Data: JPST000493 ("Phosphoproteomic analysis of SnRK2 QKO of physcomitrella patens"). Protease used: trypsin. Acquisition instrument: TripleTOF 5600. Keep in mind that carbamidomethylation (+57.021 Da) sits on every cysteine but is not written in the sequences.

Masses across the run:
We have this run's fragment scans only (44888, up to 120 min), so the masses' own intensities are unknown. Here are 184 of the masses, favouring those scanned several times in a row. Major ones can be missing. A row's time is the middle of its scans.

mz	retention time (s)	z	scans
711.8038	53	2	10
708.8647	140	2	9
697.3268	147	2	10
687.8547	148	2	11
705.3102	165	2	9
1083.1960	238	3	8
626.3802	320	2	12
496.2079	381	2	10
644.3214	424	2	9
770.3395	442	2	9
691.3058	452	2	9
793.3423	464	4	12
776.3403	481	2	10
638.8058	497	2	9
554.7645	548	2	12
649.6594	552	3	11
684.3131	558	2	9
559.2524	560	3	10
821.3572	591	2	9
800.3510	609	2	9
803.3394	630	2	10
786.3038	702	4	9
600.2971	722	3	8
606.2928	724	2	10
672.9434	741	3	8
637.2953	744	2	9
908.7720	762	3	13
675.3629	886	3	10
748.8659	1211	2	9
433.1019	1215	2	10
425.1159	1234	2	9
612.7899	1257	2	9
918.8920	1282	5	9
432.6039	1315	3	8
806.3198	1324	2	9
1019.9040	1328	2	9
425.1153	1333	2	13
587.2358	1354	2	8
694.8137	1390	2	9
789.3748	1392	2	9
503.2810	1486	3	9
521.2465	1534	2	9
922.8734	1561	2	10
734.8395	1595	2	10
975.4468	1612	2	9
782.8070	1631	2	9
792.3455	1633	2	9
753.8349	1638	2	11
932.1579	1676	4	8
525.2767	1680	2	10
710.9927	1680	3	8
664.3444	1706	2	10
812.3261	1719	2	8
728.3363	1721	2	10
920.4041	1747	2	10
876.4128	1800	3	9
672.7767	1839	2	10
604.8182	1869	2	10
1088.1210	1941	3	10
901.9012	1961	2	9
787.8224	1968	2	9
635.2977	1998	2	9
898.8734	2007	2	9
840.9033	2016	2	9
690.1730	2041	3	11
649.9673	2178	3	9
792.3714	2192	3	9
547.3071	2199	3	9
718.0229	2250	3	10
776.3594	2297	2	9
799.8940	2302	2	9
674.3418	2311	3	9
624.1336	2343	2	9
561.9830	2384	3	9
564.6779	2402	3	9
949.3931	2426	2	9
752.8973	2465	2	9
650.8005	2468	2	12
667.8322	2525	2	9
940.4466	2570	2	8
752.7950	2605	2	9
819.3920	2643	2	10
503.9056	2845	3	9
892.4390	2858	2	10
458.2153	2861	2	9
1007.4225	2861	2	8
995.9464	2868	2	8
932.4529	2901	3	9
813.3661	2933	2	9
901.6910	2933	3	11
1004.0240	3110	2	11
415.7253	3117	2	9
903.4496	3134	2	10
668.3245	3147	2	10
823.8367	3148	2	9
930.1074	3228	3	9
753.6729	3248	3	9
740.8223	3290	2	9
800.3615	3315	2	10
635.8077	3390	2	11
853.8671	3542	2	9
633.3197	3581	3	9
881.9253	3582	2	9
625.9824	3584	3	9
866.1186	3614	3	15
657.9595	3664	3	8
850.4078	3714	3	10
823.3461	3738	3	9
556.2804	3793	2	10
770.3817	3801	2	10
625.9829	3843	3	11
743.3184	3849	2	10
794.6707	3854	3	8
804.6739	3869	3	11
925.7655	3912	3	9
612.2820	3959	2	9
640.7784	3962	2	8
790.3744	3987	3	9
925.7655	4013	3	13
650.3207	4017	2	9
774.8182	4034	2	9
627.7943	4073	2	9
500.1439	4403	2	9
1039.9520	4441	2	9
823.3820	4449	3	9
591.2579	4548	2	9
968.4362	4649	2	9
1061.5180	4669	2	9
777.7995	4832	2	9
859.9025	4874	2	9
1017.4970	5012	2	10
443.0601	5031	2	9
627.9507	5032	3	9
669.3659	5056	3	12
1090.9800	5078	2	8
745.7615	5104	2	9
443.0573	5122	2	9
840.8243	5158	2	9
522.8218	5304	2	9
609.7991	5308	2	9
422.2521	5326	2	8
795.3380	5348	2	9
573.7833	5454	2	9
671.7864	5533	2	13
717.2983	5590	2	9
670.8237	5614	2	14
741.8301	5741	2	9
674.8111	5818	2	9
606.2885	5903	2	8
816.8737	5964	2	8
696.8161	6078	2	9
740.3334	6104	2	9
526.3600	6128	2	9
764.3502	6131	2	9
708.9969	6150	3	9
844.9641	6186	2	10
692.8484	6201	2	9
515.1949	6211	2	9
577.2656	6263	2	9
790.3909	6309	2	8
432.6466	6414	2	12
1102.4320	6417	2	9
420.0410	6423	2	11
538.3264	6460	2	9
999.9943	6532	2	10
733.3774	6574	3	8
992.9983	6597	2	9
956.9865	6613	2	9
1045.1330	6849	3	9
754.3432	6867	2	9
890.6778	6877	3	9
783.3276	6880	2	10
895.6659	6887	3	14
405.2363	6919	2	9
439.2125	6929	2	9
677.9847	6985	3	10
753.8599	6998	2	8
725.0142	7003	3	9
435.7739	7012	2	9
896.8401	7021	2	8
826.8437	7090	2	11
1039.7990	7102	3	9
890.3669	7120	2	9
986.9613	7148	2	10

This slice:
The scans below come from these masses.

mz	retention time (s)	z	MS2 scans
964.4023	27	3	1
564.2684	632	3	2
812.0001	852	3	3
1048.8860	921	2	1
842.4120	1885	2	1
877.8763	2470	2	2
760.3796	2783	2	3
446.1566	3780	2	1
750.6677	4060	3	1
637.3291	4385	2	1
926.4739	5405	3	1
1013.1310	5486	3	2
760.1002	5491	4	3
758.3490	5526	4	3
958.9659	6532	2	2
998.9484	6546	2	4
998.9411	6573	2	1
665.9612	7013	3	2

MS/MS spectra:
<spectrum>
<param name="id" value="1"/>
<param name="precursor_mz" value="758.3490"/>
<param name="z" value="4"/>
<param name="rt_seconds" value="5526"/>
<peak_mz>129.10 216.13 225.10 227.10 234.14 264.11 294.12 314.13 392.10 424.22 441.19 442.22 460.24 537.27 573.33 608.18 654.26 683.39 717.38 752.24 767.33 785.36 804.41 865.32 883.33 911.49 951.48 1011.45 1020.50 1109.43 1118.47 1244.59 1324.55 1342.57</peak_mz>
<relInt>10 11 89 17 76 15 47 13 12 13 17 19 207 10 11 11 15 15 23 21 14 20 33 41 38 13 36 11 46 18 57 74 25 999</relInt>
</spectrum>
Matched peaks: y2 +SK at 234.14 | y12 at 1324.55 | b7 at 683.39 | b9 +VE at 911.49 | y2-H2O at 216.13 | y12-NH3²⁺ at 654.26 | y19-H3PO4²⁺ at 1011.45
Proposed peptides:
1) RGEGLVAVEPTDHHHADGTTTVDPS(ph)HSK - 15%
2) RGEGLVAVEPT(ph)DHHHADGTTTVDPSHSK - 10%
3) RGEGLVAVEPTDHHHADGTTT(ph)VDPSHSK - 10%
4) RGEGLVAVEPTDHHHADGTT(ph)TVDPSHSK - 10%

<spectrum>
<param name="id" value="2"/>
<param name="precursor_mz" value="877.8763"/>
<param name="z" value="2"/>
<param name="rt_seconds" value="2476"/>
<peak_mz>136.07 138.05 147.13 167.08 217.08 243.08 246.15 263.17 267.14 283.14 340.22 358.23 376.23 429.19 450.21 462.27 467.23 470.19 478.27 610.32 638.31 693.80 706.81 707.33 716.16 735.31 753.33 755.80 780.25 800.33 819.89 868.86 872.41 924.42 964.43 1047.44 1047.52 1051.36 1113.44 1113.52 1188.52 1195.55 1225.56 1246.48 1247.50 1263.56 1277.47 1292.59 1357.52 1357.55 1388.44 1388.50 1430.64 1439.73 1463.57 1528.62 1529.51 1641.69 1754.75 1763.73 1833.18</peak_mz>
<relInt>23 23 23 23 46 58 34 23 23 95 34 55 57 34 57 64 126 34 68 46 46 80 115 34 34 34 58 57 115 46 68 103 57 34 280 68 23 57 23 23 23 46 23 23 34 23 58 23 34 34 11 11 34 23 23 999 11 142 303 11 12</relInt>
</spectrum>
Matched peaks: y4 at 478.27 | y5 +C at 638.31 | y8 +PDN at 964.43 | y10 +TT(ph) at 1246.48 | y13 +PGQ at 1528.62 | y14 +L at 1641.69 | b6 at 610.32 | b11 at 1277.47 | y6-NH3 at 735.31 | y9-H3PO4 at 1047.44 | y13-H3PO4 at 1430.64 | y13-H2O²⁺ at 755.80 | b12-NH3 at 1357.52 | precursor-H2O²⁺ at 868.86 | precursor at 1754.75
Proposed peptides:
1) (ac)-ALPGQTT(ph)PDNCPSFK - 98%

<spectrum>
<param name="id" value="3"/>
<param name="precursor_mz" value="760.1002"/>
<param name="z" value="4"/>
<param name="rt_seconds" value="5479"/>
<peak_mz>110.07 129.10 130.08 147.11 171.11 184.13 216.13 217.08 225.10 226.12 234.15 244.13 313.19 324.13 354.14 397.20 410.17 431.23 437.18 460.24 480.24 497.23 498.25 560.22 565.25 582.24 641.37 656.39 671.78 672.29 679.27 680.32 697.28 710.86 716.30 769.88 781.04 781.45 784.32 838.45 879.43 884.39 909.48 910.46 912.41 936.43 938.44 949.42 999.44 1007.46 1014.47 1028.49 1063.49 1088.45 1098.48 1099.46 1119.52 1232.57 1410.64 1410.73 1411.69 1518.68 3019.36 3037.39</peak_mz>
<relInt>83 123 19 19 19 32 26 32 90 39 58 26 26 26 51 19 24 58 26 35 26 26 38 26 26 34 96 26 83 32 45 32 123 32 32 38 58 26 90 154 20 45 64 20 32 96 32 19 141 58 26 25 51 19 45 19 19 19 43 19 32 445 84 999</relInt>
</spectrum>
Matched peaks: y2 +SK at 234.15 | y4 +TY at 498.25 | y7 +EEQ at 884.39 | y8 +D at 999.44 | y9 +V at 1098.48 | y13²⁺ at 769.88 | y16²⁺ +EDD at 949.42 | y18²⁺ +VE at 1063.49 | y20³⁺ +SK at 781.04 | y24³⁺ at 938.44 | b2 +HS at 225.10 | b3 +E at 354.14 | b5 +ID at 582.24 | b6 +D at 697.28 | b7 +S at 784.32 | b8 +K at 912.41 | b18³⁺ at 680.32 | y1-H2O at 129.10 | y1-NH3 at 130.08 | y4-H2O at 480.24 | b6-H2O at 679.27 | b9-H2O²⁺ at 497.23 | precursor at 3037.39 | Imm-H at 110.07
Proposed peptides:
1) HSEIDDSKVEEDDKPSKVDEEQTYSK - 99%

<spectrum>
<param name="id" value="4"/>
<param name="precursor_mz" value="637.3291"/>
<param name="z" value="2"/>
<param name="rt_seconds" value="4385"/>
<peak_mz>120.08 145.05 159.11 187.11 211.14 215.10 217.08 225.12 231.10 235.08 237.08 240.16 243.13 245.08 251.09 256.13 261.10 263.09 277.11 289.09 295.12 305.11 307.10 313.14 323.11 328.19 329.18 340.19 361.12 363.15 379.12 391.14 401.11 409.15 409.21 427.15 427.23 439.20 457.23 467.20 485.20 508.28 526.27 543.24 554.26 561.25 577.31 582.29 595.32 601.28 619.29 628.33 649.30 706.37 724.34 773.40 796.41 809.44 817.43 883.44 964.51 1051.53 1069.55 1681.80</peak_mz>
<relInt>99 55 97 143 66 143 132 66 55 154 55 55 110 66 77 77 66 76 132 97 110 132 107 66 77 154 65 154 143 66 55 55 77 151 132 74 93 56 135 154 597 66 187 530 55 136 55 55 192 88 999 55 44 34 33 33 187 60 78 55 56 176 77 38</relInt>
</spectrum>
Matched peaks: y8 at 817.43 | b2 +DV at 215.10 | b3 +I at 328.19 | b4 +E at 457.23 | b7 +PLE at 796.41 | b8 +S at 883.44 | b10 +VS at 1069.55 | b9-H2O at 964.51 | b10-H2O at 1051.53 | a2 at 187.11 | precursor-H2O²⁺ at 628.33
Proposed peptides:
1) DVIEPLESVSVS - 99%

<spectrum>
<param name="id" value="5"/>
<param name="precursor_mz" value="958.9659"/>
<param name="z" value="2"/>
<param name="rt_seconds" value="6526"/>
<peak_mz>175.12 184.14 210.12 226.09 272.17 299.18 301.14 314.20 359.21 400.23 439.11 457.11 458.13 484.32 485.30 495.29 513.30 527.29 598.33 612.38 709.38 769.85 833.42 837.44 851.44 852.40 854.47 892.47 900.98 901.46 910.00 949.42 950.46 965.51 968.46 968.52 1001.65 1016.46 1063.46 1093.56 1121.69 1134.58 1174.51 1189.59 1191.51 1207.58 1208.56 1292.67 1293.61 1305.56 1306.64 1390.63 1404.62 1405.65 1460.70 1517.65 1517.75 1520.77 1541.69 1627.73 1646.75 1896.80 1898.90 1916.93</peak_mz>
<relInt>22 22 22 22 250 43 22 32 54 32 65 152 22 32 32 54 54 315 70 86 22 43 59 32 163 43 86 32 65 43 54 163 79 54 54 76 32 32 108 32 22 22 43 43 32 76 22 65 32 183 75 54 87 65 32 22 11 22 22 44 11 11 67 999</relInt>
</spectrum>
Matched peaks: y1 +R at 175.12 | y2 +P at 272.17 | y3 +S at 359.21 | y5 +PA at 527.29 | y6 +A at 598.33 | y9 +PSS(ph) at 949.42 | y10 +N at 1063.46 | y11 +Q at 1191.51 | y12 +N at 1305.56 | y13 +V at 1404.62 | b3 +VAQ at 299.18 | b5 +TL at 513.30 | b6 +V at 612.38 | b8 +NQ at 854.47 | b9 +N at 968.52 | b13 at 1390.63 | y9-H3PO4 at 851.44 | y11-NH3 at 1174.51 | y12-H3PO4 at 1207.58 | y13-H3PO4 at 1306.64 | y15-H3PO4 at 1520.77 | b5-H2O at 495.29 | b7-NH3 at 709.38 | b8-NH3 at 837.44 | b11-H2O at 1134.58 | b13-H3PO4 at 1292.67 | b15-NH3 at 1541.69 | b16-H2O at 1627.73 | precursor-NH3²⁺ at 950.46 | precursor at 1916.93
Proposed peptides:
1) VAQTLVNQNPSS(ph)APASPR - 55%
2) VAQTLVNQNPS(ph)SAPASPR - 45%

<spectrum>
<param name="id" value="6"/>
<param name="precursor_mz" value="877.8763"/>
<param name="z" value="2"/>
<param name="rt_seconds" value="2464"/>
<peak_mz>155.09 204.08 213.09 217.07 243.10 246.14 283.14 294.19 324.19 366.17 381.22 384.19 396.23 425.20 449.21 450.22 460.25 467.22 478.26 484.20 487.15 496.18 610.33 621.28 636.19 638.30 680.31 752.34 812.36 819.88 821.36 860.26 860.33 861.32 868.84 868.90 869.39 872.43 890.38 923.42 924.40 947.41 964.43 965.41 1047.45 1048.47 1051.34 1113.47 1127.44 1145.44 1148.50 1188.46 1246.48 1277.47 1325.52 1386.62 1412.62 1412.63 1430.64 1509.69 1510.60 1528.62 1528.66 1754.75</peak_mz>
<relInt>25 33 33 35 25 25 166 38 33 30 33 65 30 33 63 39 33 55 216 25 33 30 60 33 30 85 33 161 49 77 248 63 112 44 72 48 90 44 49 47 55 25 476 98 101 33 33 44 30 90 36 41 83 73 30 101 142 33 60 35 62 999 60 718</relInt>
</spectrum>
Same precursor as scan 2 and at about the same time. Shared peaks include scan 2's b6, b11, y4, y5, y8, y10 and y13.
Matched peaks: y2 +FK at 294.19 | y4 +PS at 478.26 | y5 +C at 638.30 | y6 +N at 752.34 | y8 +PD at 964.43 | y9 +T(ph) at 1145.44 | y10 +T at 1246.48 | y13 +PGQ at 1528.62 | y14²⁺ +L at 821.36 | b3 +(ac)-ALP at 324.19 | b4 +G at 381.22 | b6 +QT at 610.33 | b11 at 1277.47 | y4-H2O at 460.25 | y9-H3PO4 at 1047.45 | y9-H2O at 1127.44 | y10-H3PO4 at 1148.50 | y13-H3PO4 at 1430.64 | y13-H2O at 1510.60 | y14-H2O²⁺ at 812.36 | precursor at 1754.75 | internal-PGQ at 283.14 | internal-PGQT at 384.19
Proposed peptides:
1) (ac)-ALPGQTT(ph)PDNCPSFK - 99%

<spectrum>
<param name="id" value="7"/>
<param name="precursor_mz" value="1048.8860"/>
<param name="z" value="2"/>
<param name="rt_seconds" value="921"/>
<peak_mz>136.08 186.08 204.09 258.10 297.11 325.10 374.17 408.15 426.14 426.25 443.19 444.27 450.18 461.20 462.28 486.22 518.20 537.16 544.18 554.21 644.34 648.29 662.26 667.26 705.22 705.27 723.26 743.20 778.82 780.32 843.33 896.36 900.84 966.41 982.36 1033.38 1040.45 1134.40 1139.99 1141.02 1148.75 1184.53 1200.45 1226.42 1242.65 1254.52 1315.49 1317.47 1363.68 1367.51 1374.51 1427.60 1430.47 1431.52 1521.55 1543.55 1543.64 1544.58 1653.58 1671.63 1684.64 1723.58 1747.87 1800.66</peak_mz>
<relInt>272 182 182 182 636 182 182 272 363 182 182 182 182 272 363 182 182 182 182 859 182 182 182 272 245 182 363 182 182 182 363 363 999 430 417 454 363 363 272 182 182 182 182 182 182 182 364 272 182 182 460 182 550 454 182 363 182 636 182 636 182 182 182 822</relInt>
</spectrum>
Matched peaks: y2 +YD at 297.11 | y4 +QE at 554.21 | y8 at 966.41 | y11 +PSS(ph) at 1317.47 | y12 +G at 1374.51 | y13 +M(ox) at 1521.55 | y15 +SD at 1723.58 | b5 at 374.17 | b6 +S at 461.20 | b8 +DM(ox) at 723.26 | b15 at 1430.47 | b16 +I at 1543.55 | b17 +Q at 1671.63 | b18 +E at 1800.66 | b6-H2O at 443.19 | b12-H3PO4 at 1033.38 | b17-H2O at 1653.58 | internal-DIQE at 486.22 | Imm-Y at 136.08
Proposed peptides:
1) SSGAASDM(ox)GPSS(ph)PSDIQEYD - 65%
2) SSGAASDM(ox)GPS(ph)SPSDIQEYD - 30%

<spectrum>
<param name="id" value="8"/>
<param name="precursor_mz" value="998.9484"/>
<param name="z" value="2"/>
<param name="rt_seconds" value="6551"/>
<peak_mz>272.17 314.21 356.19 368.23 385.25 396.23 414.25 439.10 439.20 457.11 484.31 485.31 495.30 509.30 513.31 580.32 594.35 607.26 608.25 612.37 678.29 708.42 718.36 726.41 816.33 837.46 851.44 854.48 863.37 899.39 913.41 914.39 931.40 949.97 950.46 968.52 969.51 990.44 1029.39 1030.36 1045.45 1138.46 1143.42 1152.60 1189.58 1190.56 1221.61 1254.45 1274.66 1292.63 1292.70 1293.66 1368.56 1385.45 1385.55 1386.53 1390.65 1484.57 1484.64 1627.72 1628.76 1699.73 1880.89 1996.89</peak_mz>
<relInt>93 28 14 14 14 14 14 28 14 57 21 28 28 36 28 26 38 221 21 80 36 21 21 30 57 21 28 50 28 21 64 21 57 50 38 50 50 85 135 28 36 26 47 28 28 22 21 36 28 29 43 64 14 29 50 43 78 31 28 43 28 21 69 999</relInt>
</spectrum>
Matched peaks: y2 +PR at 272.17 | y5 +PAS(ph) at 607.26 | y6 +A at 678.29 | y9 +PSS(ph) at 1029.39 | y10 +N at 1143.42 | y12 +NQ at 1385.55 | y13 +V at 1484.57 | b5 at 513.31 | b6 +V at 612.37 | b7 +N at 726.41 | b8 +Q at 854.48 | b9 +N at 968.52 | b11 +PS at 1152.60 | b13 +S(ph)A at 1390.65 | y6-H3PO4 at 580.32 | y9-H3PO4 at 931.40 | y10-H3PO4 at 1045.45 | y11-NH3 at 1254.45 | b5-H2O at 495.30 | b6-H2O at 594.35 | b7-H2O at 708.42 | b8-NH3 at 837.46 | b12-H3PO4 at 1221.61 | b16-H3PO4 at 1627.72 | a5 at 485.31 | precursor-H3PO4²⁺ at 949.97 | precursor-NH3²⁺ at 990.44 | precursor at 1996.89 | internal-TLV at 314.21
Proposed peptides:
1) VAQTLVNQNPSS(ph)APAS(ph)PR - 75%
2) VAQTLVNQNPS(ph)SAPAS(ph)PR - 20%

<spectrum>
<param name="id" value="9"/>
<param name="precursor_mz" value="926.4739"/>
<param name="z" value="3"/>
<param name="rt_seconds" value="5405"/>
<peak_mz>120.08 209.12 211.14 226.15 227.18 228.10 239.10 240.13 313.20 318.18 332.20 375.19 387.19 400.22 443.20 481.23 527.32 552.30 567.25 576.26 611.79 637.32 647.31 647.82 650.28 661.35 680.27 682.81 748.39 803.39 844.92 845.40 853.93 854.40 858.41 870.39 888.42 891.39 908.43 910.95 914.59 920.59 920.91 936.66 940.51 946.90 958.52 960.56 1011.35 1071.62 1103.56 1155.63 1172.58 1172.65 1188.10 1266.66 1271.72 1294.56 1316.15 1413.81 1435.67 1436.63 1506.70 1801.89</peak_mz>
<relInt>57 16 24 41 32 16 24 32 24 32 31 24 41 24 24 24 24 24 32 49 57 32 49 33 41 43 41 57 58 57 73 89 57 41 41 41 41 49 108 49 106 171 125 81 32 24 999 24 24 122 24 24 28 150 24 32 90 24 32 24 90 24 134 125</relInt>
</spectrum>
Matched peaks: y6 at 661.35 | y7 +S at 748.39 | y9 +PI at 958.52 | y10 +I at 1071.62 | y11 +T at 1172.65 | y12 +V at 1271.72 | y14 +AA at 1413.81 | b12²⁺ at 576.26 | b13²⁺ +A at 611.79 | b14²⁺ +A at 647.31 | b15²⁺ +A at 682.81 | b16 +A at 1435.67 | b17 +A at 1506.70 | b18²⁺ +V at 803.39 | b19²⁺ +T at 853.93 | b28²⁺ at 1316.15 | y3-NH3 at 387.19 | y9-H2O at 940.51 | y11-NH3 at 1155.63 | b6-H2O at 552.30 | b12-H2O²⁺ at 567.25 | b15-H3PO4 at 1266.66 | b19-H2O²⁺ at 844.92 | b19-NH3²⁺ at 845.40 | b20-H2O at 1801.89 | internal-PSSLS(ph)Q at 680.27
Proposed peptides:
1) KGPSSLS(ph)QGSAAAAAAAVTIPISSGIQEK - 25%
2) KGPSS(ph)LSQGSAAAAAAAVTIPISSGIQEK - 25%
3) KGPS(ph)SLSQGSAAAAAAAVTIPISSGIQEK - 20%
4) KGPSSLSQGS(ph)AAAAAAAVTIPISSGIQEK - 15%

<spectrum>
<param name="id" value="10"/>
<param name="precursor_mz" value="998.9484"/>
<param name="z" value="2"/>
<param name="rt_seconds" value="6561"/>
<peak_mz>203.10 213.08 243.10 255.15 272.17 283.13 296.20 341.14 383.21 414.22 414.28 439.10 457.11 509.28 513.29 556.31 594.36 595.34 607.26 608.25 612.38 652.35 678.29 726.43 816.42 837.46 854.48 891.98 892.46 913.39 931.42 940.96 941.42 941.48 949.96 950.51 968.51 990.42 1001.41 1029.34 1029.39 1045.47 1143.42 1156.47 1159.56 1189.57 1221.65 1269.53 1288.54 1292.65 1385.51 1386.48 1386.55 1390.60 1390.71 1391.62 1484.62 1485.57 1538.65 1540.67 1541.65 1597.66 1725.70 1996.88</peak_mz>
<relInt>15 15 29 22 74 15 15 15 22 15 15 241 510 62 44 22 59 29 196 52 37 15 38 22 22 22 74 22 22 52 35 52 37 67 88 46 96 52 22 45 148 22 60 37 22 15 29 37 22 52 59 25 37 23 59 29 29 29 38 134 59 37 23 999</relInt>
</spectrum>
Matched peaks: y2 +PR at 272.17 | y5 +PAS(ph) at 607.26 | y6 +A at 678.29 | y9 +PS(ph)S at 1029.39 | y10 +N at 1143.42 | y12 +NQ at 1385.51 | y13 +V at 1484.62 | y14 +L at 1597.66 | b5 at 513.29 | b6 +V at 612.38 | b8 +NQ at 854.48 | b9 +N at 968.51 | b16 at 1725.70 | y5-H3PO4 at 509.28 | y9-H3PO4 at 931.42 | b6-H2O at 594.36 | b6-NH3 at 595.34 | b8-NH3 at 837.46 | b9-H2O at 950.51 | b13-H3PO4 at 1292.65 | precursor-H3PO4²⁺ at 949.96 | precursor-NH3²⁺ at 990.42 | precursor at 1996.88
Proposed peptides:
1) VAQTLVNQNPS(ph)SAPAS(ph)PR - 45%
2) VAQTLVNQNPSS(ph)APAS(ph)PR - 45%

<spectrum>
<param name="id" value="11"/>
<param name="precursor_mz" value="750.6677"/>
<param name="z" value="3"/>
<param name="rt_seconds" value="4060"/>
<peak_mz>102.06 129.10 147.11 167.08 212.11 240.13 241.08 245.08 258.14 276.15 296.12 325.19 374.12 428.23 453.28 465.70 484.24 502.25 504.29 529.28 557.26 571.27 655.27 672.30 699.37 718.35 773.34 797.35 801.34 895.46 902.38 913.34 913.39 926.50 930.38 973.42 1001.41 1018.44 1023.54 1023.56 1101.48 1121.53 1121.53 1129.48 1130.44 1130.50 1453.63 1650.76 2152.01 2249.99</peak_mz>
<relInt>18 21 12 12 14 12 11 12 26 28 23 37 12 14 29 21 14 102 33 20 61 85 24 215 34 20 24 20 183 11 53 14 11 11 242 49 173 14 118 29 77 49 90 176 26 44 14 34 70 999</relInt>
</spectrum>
Matched peaks: y1 +K at 147.11 | y2 +E at 276.15 | y4 +PE at 502.25 | y6 +KS(ph) at 797.35 | y9 +PNL at 1121.53 | b4 at 428.23 | b5 +E at 557.26 | b6 +D at 672.30 | b7 +E at 801.34 | b8 +E at 930.38 | b8²⁺ at 465.70 | b9 +A at 1001.41 | b10 +Q at 1129.48 | b13 +PNL at 1453.63 | y2-H2O at 258.14 | y4-H2O at 484.24 | y5-H3PO4 at 571.27 | y6-H3PO4 at 699.37 | y8-H3PO4 at 926.50 | y9-H3PO4 at 1023.54 | b6-NH3 at 655.27 | b8-NH3 at 913.34 | b15-H3PO4 at 1650.76 | a7 at 773.34 | a8 at 902.38 | a9 at 973.42 | a10 at 1101.48 | precursor at 2249.99 | internal-PN at 212.11 | internal-ED at 245.08 | internal-PNL at 325.19 | internal-EDE at 374.12 | internal-PNLK at 453.28 | Imm-E at 102.06
Proposed peptides:
1) RAEAEDEEAQPNLKS(ph)PEEK - 99%

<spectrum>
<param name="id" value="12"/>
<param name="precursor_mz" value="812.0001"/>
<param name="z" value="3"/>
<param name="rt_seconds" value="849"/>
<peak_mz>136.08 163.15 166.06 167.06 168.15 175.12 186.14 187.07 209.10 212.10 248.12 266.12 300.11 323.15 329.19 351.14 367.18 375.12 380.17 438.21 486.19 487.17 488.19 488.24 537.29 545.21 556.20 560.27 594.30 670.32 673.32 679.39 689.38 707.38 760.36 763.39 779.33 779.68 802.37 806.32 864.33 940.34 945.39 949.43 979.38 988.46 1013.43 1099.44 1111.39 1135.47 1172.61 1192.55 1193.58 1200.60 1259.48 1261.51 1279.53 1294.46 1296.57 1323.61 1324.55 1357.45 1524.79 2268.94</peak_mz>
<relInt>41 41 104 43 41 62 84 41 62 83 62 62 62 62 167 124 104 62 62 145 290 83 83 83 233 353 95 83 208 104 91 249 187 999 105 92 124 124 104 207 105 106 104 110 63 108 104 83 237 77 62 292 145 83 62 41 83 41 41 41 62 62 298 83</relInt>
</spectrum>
Matched peaks: y3 +NAM(ox) at 351.14 | y4 +H at 488.19 | y5 +G at 545.21 | y10 at 1111.39 | y10²⁺ at 556.20 | y12 +DM at 1357.45 | b2 +AH at 209.10 | b3 +G at 266.12 | b4 +T at 367.18 | b5 +A at 438.21 | b6 +V at 537.29 | b7 +G at 594.30 | b8 +L at 707.38 | b13 at 1192.55 | b14 +M at 1323.61 | b19²⁺ at 945.39 | b22²⁺ +GHN at 1099.44 | b23 +A at 2268.94 | y10-H3PO4 at 1013.43 | y12-H3PO4 at 1259.48 | y18-H2O²⁺ at 940.34 | b3-H2O at 248.12 | b8-H2O at 689.38 | a8 at 679.39 | precursor-H3PO4³⁺ at 779.33 | precursor-NH3³⁺ at 806.32 | internal-DA at 187.07 | internal-HNA at 323.15
Proposed peptides:
1) AHGTAVGLPSDADMGNS(ph)EVGHNAM(ox) - 95%

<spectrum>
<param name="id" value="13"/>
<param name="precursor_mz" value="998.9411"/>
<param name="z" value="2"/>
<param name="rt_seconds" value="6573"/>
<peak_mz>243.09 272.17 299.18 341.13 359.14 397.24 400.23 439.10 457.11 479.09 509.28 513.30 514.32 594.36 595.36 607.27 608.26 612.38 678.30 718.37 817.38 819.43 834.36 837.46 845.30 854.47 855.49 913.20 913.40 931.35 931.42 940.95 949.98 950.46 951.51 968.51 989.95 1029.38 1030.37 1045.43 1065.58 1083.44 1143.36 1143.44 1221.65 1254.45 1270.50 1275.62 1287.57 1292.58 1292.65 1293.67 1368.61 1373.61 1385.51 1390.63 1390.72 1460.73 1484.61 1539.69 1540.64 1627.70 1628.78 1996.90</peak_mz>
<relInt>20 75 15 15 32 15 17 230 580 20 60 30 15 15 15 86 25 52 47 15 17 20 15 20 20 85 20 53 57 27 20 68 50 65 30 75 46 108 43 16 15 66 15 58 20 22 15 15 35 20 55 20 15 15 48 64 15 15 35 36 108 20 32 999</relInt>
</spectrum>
Matched peaks: y2 +PR at 272.17 | y5 +PAS(ph) at 607.27 | y6 +A at 678.30 | y7 +S(ph) at 845.30 | y9 +PS at 1029.38 | y10 +N at 1143.44 | y12 +NQ at 1385.51 | y13 +V at 1484.61 | b3 +VAQ at 299.18 | b4 +T at 400.23 | b5 +L at 513.30 | b6 +V at 612.38 | b8 +NQ at 854.47 | b9 +N at 968.51 | b10 +P at 1065.58 | b13 +SS(ph)A at 1390.63 | y5-H3PO4 at 509.28 | y8-H3PO4 at 834.36 | y9-H3PO4 at 931.42 | y10-H3PO4 at 1045.43 | y11-NH3 at 1254.45 | y12-H3PO4 at 1287.57 | b6-H2O at 594.36 | b8-NH3 at 837.46 | b12-H3PO4 at 1221.65 | b13-H3PO4 at 1292.65 | b13-NH3 at 1373.61 | b15-H3PO4 at 1460.73 | precursor-H3PO4²⁺ at 949.98 | precursor-H2O²⁺ at 989.95 | precursor at 1996.90
Proposed peptides:
1) VAQTLVNQNPSS(ph)APAS(ph)PR - 85%
2) VAQTLVNQNPS(ph)SAPAS(ph)PR - 5%

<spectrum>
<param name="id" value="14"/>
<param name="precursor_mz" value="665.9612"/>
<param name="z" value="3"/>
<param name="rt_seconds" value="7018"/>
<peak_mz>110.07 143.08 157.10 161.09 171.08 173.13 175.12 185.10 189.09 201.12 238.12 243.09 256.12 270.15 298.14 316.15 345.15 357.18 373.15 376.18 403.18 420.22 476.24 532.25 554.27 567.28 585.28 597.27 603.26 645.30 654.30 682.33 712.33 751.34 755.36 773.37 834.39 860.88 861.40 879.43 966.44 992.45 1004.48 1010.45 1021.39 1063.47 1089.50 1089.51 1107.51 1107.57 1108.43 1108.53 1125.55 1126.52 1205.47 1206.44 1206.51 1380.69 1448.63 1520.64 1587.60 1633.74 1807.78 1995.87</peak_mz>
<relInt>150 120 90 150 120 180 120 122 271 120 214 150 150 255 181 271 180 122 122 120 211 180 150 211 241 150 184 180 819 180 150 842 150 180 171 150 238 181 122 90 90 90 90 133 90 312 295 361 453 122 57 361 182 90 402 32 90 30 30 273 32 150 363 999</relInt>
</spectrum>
Matched peaks: y5 at 585.28 | y6 +P at 682.33 | y9 +ATS(ph) at 1021.39 | y10 +S at 1108.43 | y11²⁺ +P at 603.26 | y14 +DSL at 1520.64 | y15 +L at 1633.74 | y16²⁺ +S at 860.88 | y17 +S at 1807.78 | b2 +TS at 189.09 | b5 +SSL at 476.24 | y7-H3PO4 at 751.34 | y7-H3PO4²⁺ at 376.18 | y10-H3PO4 at 1010.45 | y11-H3PO4 at 1107.51 | y11-H3PO4²⁺ at 554.27 | b2-H2O at 171.08 | b8-H2O at 773.37 | a2 at 161.09 | precursor at 1995.87 | internal-SSLD at 403.18
Proposed peptides:
1) TSSSLDSLPSATS(ph)PSHEGR - 99%

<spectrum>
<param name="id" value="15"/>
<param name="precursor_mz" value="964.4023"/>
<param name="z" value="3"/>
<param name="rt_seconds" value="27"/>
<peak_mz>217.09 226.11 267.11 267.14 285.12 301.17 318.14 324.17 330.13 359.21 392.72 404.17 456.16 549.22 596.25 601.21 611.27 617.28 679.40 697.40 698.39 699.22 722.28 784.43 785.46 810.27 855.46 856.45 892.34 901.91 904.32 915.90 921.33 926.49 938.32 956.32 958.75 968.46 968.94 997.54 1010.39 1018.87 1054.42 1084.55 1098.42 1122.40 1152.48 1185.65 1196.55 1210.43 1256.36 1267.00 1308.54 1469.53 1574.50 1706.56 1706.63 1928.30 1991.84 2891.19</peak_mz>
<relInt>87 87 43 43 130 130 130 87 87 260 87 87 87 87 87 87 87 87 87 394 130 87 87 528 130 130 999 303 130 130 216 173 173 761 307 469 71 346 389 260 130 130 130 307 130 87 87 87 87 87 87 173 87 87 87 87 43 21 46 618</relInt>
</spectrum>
Matched peaks: y3 +SPR at 359.21 | y6 +PQI at 697.40 | y7 +S at 784.43 | y7²⁺ at 392.72 | y8 +A at 855.46 | y9 +A at 926.49 | y10 +A at 997.54 | y19²⁺ at 968.46 | b3 +GPY at 318.14 | b9 at 956.32 | b16 at 1706.56 | y6-H2O at 679.40 | b9-H2O at 938.32 | b11-H2O at 1122.40 | precursor-NH3³⁺ at 958.75 | precursor at 2891.19
Proposed peptides:
1) GPYSSDDSM(ox)PSS(ph)PTSNTSAAASPQISPR - 40%
2) GPYSSDDSM(ox)PSSPTS(ph)NTSAAASPQISPR - 20%
3) GPYSSDDSM(ox)PS(ph)SPTSNTSAAASPQISPR - 10%
4) GPYSSDDSM(ox)PSSPTSNT(ph)SAAASPQISPR - 10%

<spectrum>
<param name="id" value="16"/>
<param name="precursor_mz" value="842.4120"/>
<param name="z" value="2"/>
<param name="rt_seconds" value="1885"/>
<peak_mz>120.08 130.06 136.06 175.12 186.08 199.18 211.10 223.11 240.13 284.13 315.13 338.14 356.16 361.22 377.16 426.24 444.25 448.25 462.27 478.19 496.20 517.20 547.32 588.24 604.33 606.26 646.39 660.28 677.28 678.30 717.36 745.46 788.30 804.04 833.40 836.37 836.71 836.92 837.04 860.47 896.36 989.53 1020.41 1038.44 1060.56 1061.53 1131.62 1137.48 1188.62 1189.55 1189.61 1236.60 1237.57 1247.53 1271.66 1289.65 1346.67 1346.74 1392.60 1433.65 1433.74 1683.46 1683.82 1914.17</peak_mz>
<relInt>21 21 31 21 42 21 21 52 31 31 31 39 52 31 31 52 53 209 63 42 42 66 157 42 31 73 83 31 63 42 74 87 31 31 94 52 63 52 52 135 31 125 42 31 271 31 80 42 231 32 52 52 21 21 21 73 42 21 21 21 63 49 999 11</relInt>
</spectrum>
Matched peaks: y1 +R at 175.12 | y3 +SV at 361.22 | y4 +S at 448.25 | y5 +V at 547.32 | y6 +V at 646.39 | y7 +V at 745.46 | y8 +D at 860.47 | y9 +E at 989.53 | y10 +A at 1060.56 | y11 +A at 1131.62 | y12 +G at 1188.62 | y13 +T at 1289.65 | y14 +G at 1346.67 | y15 +S at 1433.74 | y15²⁺ at 717.36 | b3 +SYS at 338.14 | b5 +GT at 496.20 | b11 at 1038.44 | b13 +VV at 1236.60 | y13-H2O at 1271.66 | b5-H2O at 478.19 | b7-H2O at 606.26 | b8-H2O at 677.28 | b11-H2O at 1020.41 | a2 at 223.11 | precursor-H2O²⁺ at 833.40 | precursor at 1683.82
Proposed peptides:
1) SYSGTGAAEDVVVSSVR - 99%

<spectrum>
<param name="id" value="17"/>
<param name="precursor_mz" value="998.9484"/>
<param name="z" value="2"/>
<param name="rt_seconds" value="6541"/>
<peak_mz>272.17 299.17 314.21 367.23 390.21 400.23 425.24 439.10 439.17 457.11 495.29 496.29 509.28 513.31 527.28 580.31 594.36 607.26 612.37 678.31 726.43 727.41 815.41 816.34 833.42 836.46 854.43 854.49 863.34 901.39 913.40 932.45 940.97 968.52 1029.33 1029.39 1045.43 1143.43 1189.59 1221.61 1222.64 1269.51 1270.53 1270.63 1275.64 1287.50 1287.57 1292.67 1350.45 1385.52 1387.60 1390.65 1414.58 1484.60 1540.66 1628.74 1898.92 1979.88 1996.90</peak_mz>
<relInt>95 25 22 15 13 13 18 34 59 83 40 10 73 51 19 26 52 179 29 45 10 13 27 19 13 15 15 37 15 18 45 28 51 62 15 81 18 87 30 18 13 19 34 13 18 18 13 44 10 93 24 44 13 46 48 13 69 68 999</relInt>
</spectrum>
Same precursor as scan 13. A modification may sit on another residue here, which would move the fragments between the two sites. Recurring here: that scan's b13, y2, y5, y6, y9, y10, y12 and y13.
Matched peaks: y2 +PR at 272.17 | y3 +S(ph) at 439.17 | y5 +PA at 607.26 | y6 +A at 678.31 | y9 +PS(ph)S at 1029.39 | y10 +N at 1143.43 | y12 +NQ at 1385.52 | y13 +V at 1484.60 | b3 +VAQ at 299.17 | b5 +TL at 513.31 | b6 +V at 612.37 | b7 +N at 726.43 | b8 +Q at 854.49 | b9 +N at 968.52 | b13 at 1390.65 | y5-H3PO4 at 509.28 | y6-H3PO4 at 580.31 | y10-H3PO4 at 1045.43 | y12-H3PO4 at 1287.57 | b5-H2O at 495.29 | b5-NH3 at 496.29 | b6-H2O at 594.36 | b8-H2O at 836.46 | b12-H3PO4 at 1221.61 | b13-H3PO4 at 1292.67 | precursor at 1996.90 | internal-TLV at 314.21
Proposed peptides:
1) VAQTLVNQNPS(ph)SAPAS(ph)PR - 65%
2) VAQTLVNQNPSS(ph)APAS(ph)PR - 30%

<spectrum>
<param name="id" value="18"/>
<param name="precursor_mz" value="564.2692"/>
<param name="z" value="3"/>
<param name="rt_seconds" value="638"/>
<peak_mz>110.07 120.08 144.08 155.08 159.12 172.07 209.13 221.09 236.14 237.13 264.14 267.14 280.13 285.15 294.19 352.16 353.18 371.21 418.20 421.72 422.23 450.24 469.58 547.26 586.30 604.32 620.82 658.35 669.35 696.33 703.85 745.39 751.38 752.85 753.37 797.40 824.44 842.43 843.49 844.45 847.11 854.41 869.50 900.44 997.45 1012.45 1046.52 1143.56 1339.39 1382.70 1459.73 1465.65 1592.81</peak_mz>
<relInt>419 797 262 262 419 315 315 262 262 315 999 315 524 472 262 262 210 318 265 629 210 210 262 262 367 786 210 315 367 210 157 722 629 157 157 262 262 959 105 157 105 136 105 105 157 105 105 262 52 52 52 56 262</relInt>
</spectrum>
Matched peaks: y6 at 658.35 | y7 +S at 745.39 | y8 +P at 842.43 | y8²⁺ at 421.72 | y10 +GF at 1046.52 | y11 +P at 1143.56 | y12²⁺ +P at 620.82 | y13²⁺ +P at 669.35 | y14²⁺ +S(ph) at 752.85 | y8-H2O at 824.44 | y14-H3PO4²⁺ at 703.85 | b4-H3PO4 at 353.18 | b5-H3PO4 at 450.24 | b7-H3PO4 at 604.32 | b8-H3PO4 at 751.38 | a2 at 159.12 | internal-PG at 155.08 | internal-HV at 237.13 | Imm-H at 110.07 | Imm-F at 120.08
Proposed peptides:
1) SVS(ph)PPPGFPSSSTHVK - 85%

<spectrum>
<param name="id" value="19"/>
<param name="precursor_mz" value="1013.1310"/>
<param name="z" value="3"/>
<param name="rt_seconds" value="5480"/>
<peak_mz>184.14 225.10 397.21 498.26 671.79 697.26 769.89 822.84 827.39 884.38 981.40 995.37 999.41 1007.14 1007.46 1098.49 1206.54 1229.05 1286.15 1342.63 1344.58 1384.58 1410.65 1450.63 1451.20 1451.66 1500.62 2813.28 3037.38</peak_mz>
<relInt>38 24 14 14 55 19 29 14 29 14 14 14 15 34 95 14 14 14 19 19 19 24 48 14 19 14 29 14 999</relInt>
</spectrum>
Same neutral mass as scan 3, in a different charge state and at about the same time. Recurring here: scan 3's b2, y4, y9 and y13²⁺.
Matched peaks: y3 +YSK at 397.21 | y4 +T at 498.26 | y8 at 999.41 | y9 +V at 1098.49 | y12 +PSK at 1410.65 | y13²⁺ +K at 769.89 | y14²⁺ +D at 827.39 | y23²⁺ at 1342.63 | y24 +E at 2813.28 | b2 +HS at 225.10 | b12 at 1384.58 | b21²⁺ at 1206.54 | precursor-H2O³⁺ at 1007.14 | precursor-NH3³⁺ at 1007.46 | precursor at 3037.38
Proposed peptides:
1) HSEIDDSKVEEDDKPSKVDEEQTYSK - 90%

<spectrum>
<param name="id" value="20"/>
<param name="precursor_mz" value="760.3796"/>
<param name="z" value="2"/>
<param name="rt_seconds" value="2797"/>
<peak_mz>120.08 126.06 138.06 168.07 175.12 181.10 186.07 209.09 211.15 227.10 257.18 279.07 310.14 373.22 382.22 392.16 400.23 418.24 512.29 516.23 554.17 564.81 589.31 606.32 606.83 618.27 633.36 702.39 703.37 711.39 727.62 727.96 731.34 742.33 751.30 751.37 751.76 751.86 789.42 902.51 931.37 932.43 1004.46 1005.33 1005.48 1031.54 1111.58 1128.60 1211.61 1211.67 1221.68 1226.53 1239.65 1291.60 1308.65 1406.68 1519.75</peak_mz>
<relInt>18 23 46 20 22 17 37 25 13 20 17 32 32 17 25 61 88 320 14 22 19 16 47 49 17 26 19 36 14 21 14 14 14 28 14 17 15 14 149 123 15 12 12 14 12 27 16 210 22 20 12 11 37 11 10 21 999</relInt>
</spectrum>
Matched peaks: y1 +R at 175.12 | y5 at 589.31 | y6 +L at 702.39 | y7 +S at 789.42 | y8 +I at 902.51 | y9 +E at 1031.54 | y10 +P at 1128.60 | y10²⁺ at 564.81 | y12 +PT(ph) at 1406.68 | b2 +IP at 211.15 | b3 +T(ph) at 392.16 | b5 +PE at 618.27 | b6 +I at 731.34 | y10-NH3 at 1111.58 | y11-H2O at 1291.60 | y11-H3PO4²⁺ at 606.32 | b6-H3PO4 at 633.36 | precursor-H3PO4²⁺ at 711.39 | precursor-H2O²⁺ at 751.37 | precursor-NH3²⁺ at 751.86 | precursor at 1519.75
Proposed peptides:
1) IPT(ph)PEISLSNNVR - 99%

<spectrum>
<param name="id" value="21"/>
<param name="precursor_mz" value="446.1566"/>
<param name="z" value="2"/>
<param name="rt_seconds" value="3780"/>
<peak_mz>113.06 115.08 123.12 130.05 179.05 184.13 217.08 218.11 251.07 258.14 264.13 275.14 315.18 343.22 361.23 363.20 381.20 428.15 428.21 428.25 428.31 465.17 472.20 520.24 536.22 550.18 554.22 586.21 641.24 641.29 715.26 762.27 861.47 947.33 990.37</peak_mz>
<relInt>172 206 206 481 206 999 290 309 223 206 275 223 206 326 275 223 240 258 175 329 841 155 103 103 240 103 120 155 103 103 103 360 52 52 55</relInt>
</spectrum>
Matched peaks: nothing assigned
Proposed peptides: none found

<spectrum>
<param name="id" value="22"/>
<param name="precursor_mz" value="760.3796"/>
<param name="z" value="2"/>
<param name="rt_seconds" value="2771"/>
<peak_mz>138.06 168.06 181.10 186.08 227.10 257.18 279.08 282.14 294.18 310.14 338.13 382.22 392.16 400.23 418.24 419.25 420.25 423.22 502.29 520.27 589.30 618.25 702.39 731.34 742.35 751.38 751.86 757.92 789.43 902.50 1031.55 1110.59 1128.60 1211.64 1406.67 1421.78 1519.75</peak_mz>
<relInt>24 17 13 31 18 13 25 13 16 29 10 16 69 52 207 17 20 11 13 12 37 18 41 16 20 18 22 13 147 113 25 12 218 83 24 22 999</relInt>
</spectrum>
The same precursor as scan 20 and at about the same time. The peaks in common include that scan's b5, y5, y6, y7, y8, y9, y10 and y12.
Matched peaks: y5 at 589.30 | y6 +L at 702.39 | y7 +S at 789.43 | y8 +I at 902.50 | y9 +E at 1031.55 | y10 +P at 1128.60 | y12 +PT(ph) at 1406.67 | b3 +IPT(ph) at 392.16 | b5 +PE at 618.25 | y10-H2O at 1110.59 | y11-H3PO4 at 1211.64 | b3-H3PO4 at 294.18 | b5-H3PO4 at 520.27 | precursor-H2O²⁺ at 751.38 | precursor-NH3²⁺ at 751.86 | precursor at 1519.75
Proposed peptides:
1) IPT(ph)PEISLSNNVR - 99%

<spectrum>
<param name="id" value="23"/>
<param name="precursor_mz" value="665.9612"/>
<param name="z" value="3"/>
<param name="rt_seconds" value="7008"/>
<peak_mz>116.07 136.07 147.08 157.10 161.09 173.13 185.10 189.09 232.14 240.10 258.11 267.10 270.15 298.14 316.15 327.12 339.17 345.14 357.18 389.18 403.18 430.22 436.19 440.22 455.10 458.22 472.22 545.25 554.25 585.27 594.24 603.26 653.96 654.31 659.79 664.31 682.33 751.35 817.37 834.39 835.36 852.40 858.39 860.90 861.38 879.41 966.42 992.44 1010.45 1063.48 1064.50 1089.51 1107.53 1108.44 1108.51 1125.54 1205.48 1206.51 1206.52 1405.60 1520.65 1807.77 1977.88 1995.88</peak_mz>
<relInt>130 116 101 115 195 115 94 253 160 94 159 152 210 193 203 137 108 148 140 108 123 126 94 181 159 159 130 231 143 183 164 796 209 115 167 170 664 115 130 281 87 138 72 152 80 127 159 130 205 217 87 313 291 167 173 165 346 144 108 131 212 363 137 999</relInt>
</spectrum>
The same precursor as scan 14 and at about the same time. Shared peaks include scan 14's b2, y5, y6, y10, y11²⁺, y14, y16²⁺ and y17.
Matched peaks: y2 +GR at 232.14 | y5 +SHE at 585.27 | y6 +P at 682.33 | y10 at 1108.44 | y11 +P at 1205.48 | y11²⁺ at 603.26 | y12²⁺ +L at 659.79 | y13 +S at 1405.60 | y14 +D at 1520.65 | y15²⁺ +L at 817.37 | y16²⁺ +S at 860.90 | y17 +S at 1807.77 | b2 +TS at 189.09 | y6-H2O at 664.31 | y7-H3PO4 at 751.35 | y8-H3PO4 at 852.40 | y10-H3PO4 at 1010.45 | y11-H3PO4 at 1107.53 | y11-H3PO4²⁺ at 554.25 | y11-H2O²⁺ at 594.24 | y13-H3PO4²⁺ at 654.31 | b3-H2O at 258.11 | b4-H2O at 345.14 | b5-H2O at 458.22 | a2 at 161.09 | internal-PSAT at 357.18 | internal-SSLD at 403.18
Proposed peptides:
1) TSSSLDSLPSATS(ph)PSHEGR - 95%

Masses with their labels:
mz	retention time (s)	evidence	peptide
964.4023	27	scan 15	GPYSSDDSM(ox)PSS(ph)PTSNTSAAASPQISPR (only a guess)
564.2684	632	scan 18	SVS(ph)PPPGFPSSSTHVK
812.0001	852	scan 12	AHGTAVGLPSDADMGNS(ph)EVGHNAM(ox)
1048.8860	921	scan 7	SSGAASDM(ox)GPSS(ph)PSDIQEYD (site uncertain)
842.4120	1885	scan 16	SYSGTGAAEDVVVSSVR
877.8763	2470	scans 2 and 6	(ac)-ALPGQTT(ph)PDNCPSFK
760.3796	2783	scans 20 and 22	IPT(ph)PEISLSNNVR
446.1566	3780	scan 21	unlabelled
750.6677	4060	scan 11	RAEAEDEEAQPNLKS(ph)PEEK
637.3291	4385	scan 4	DVIEPLESVSVS
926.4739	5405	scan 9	KGPSSLS(ph)QGSAAAAAAAVTIPISSGIQEK (site uncertain)
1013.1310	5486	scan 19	HSEIDDSKVEEDDKPSKVDEEQTYSK
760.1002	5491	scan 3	HSEIDDSKVEEDDKPSKVDEEQTYSK
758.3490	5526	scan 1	RGEGLVAVEPTDHHHADGTTTVDPS(ph)HSK (only a guess)
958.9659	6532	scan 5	VAQTLVNQNPSS(ph)APASPR (site uncertain)
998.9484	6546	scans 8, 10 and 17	VAQTLVNQNPSS(ph)APAS(ph)PR (site uncertain)
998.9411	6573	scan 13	VAQTLVNQNPSS(ph)APAS(ph)PR (site uncertain)
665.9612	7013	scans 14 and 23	TSSSLDSLPSATS(ph)PSHEGR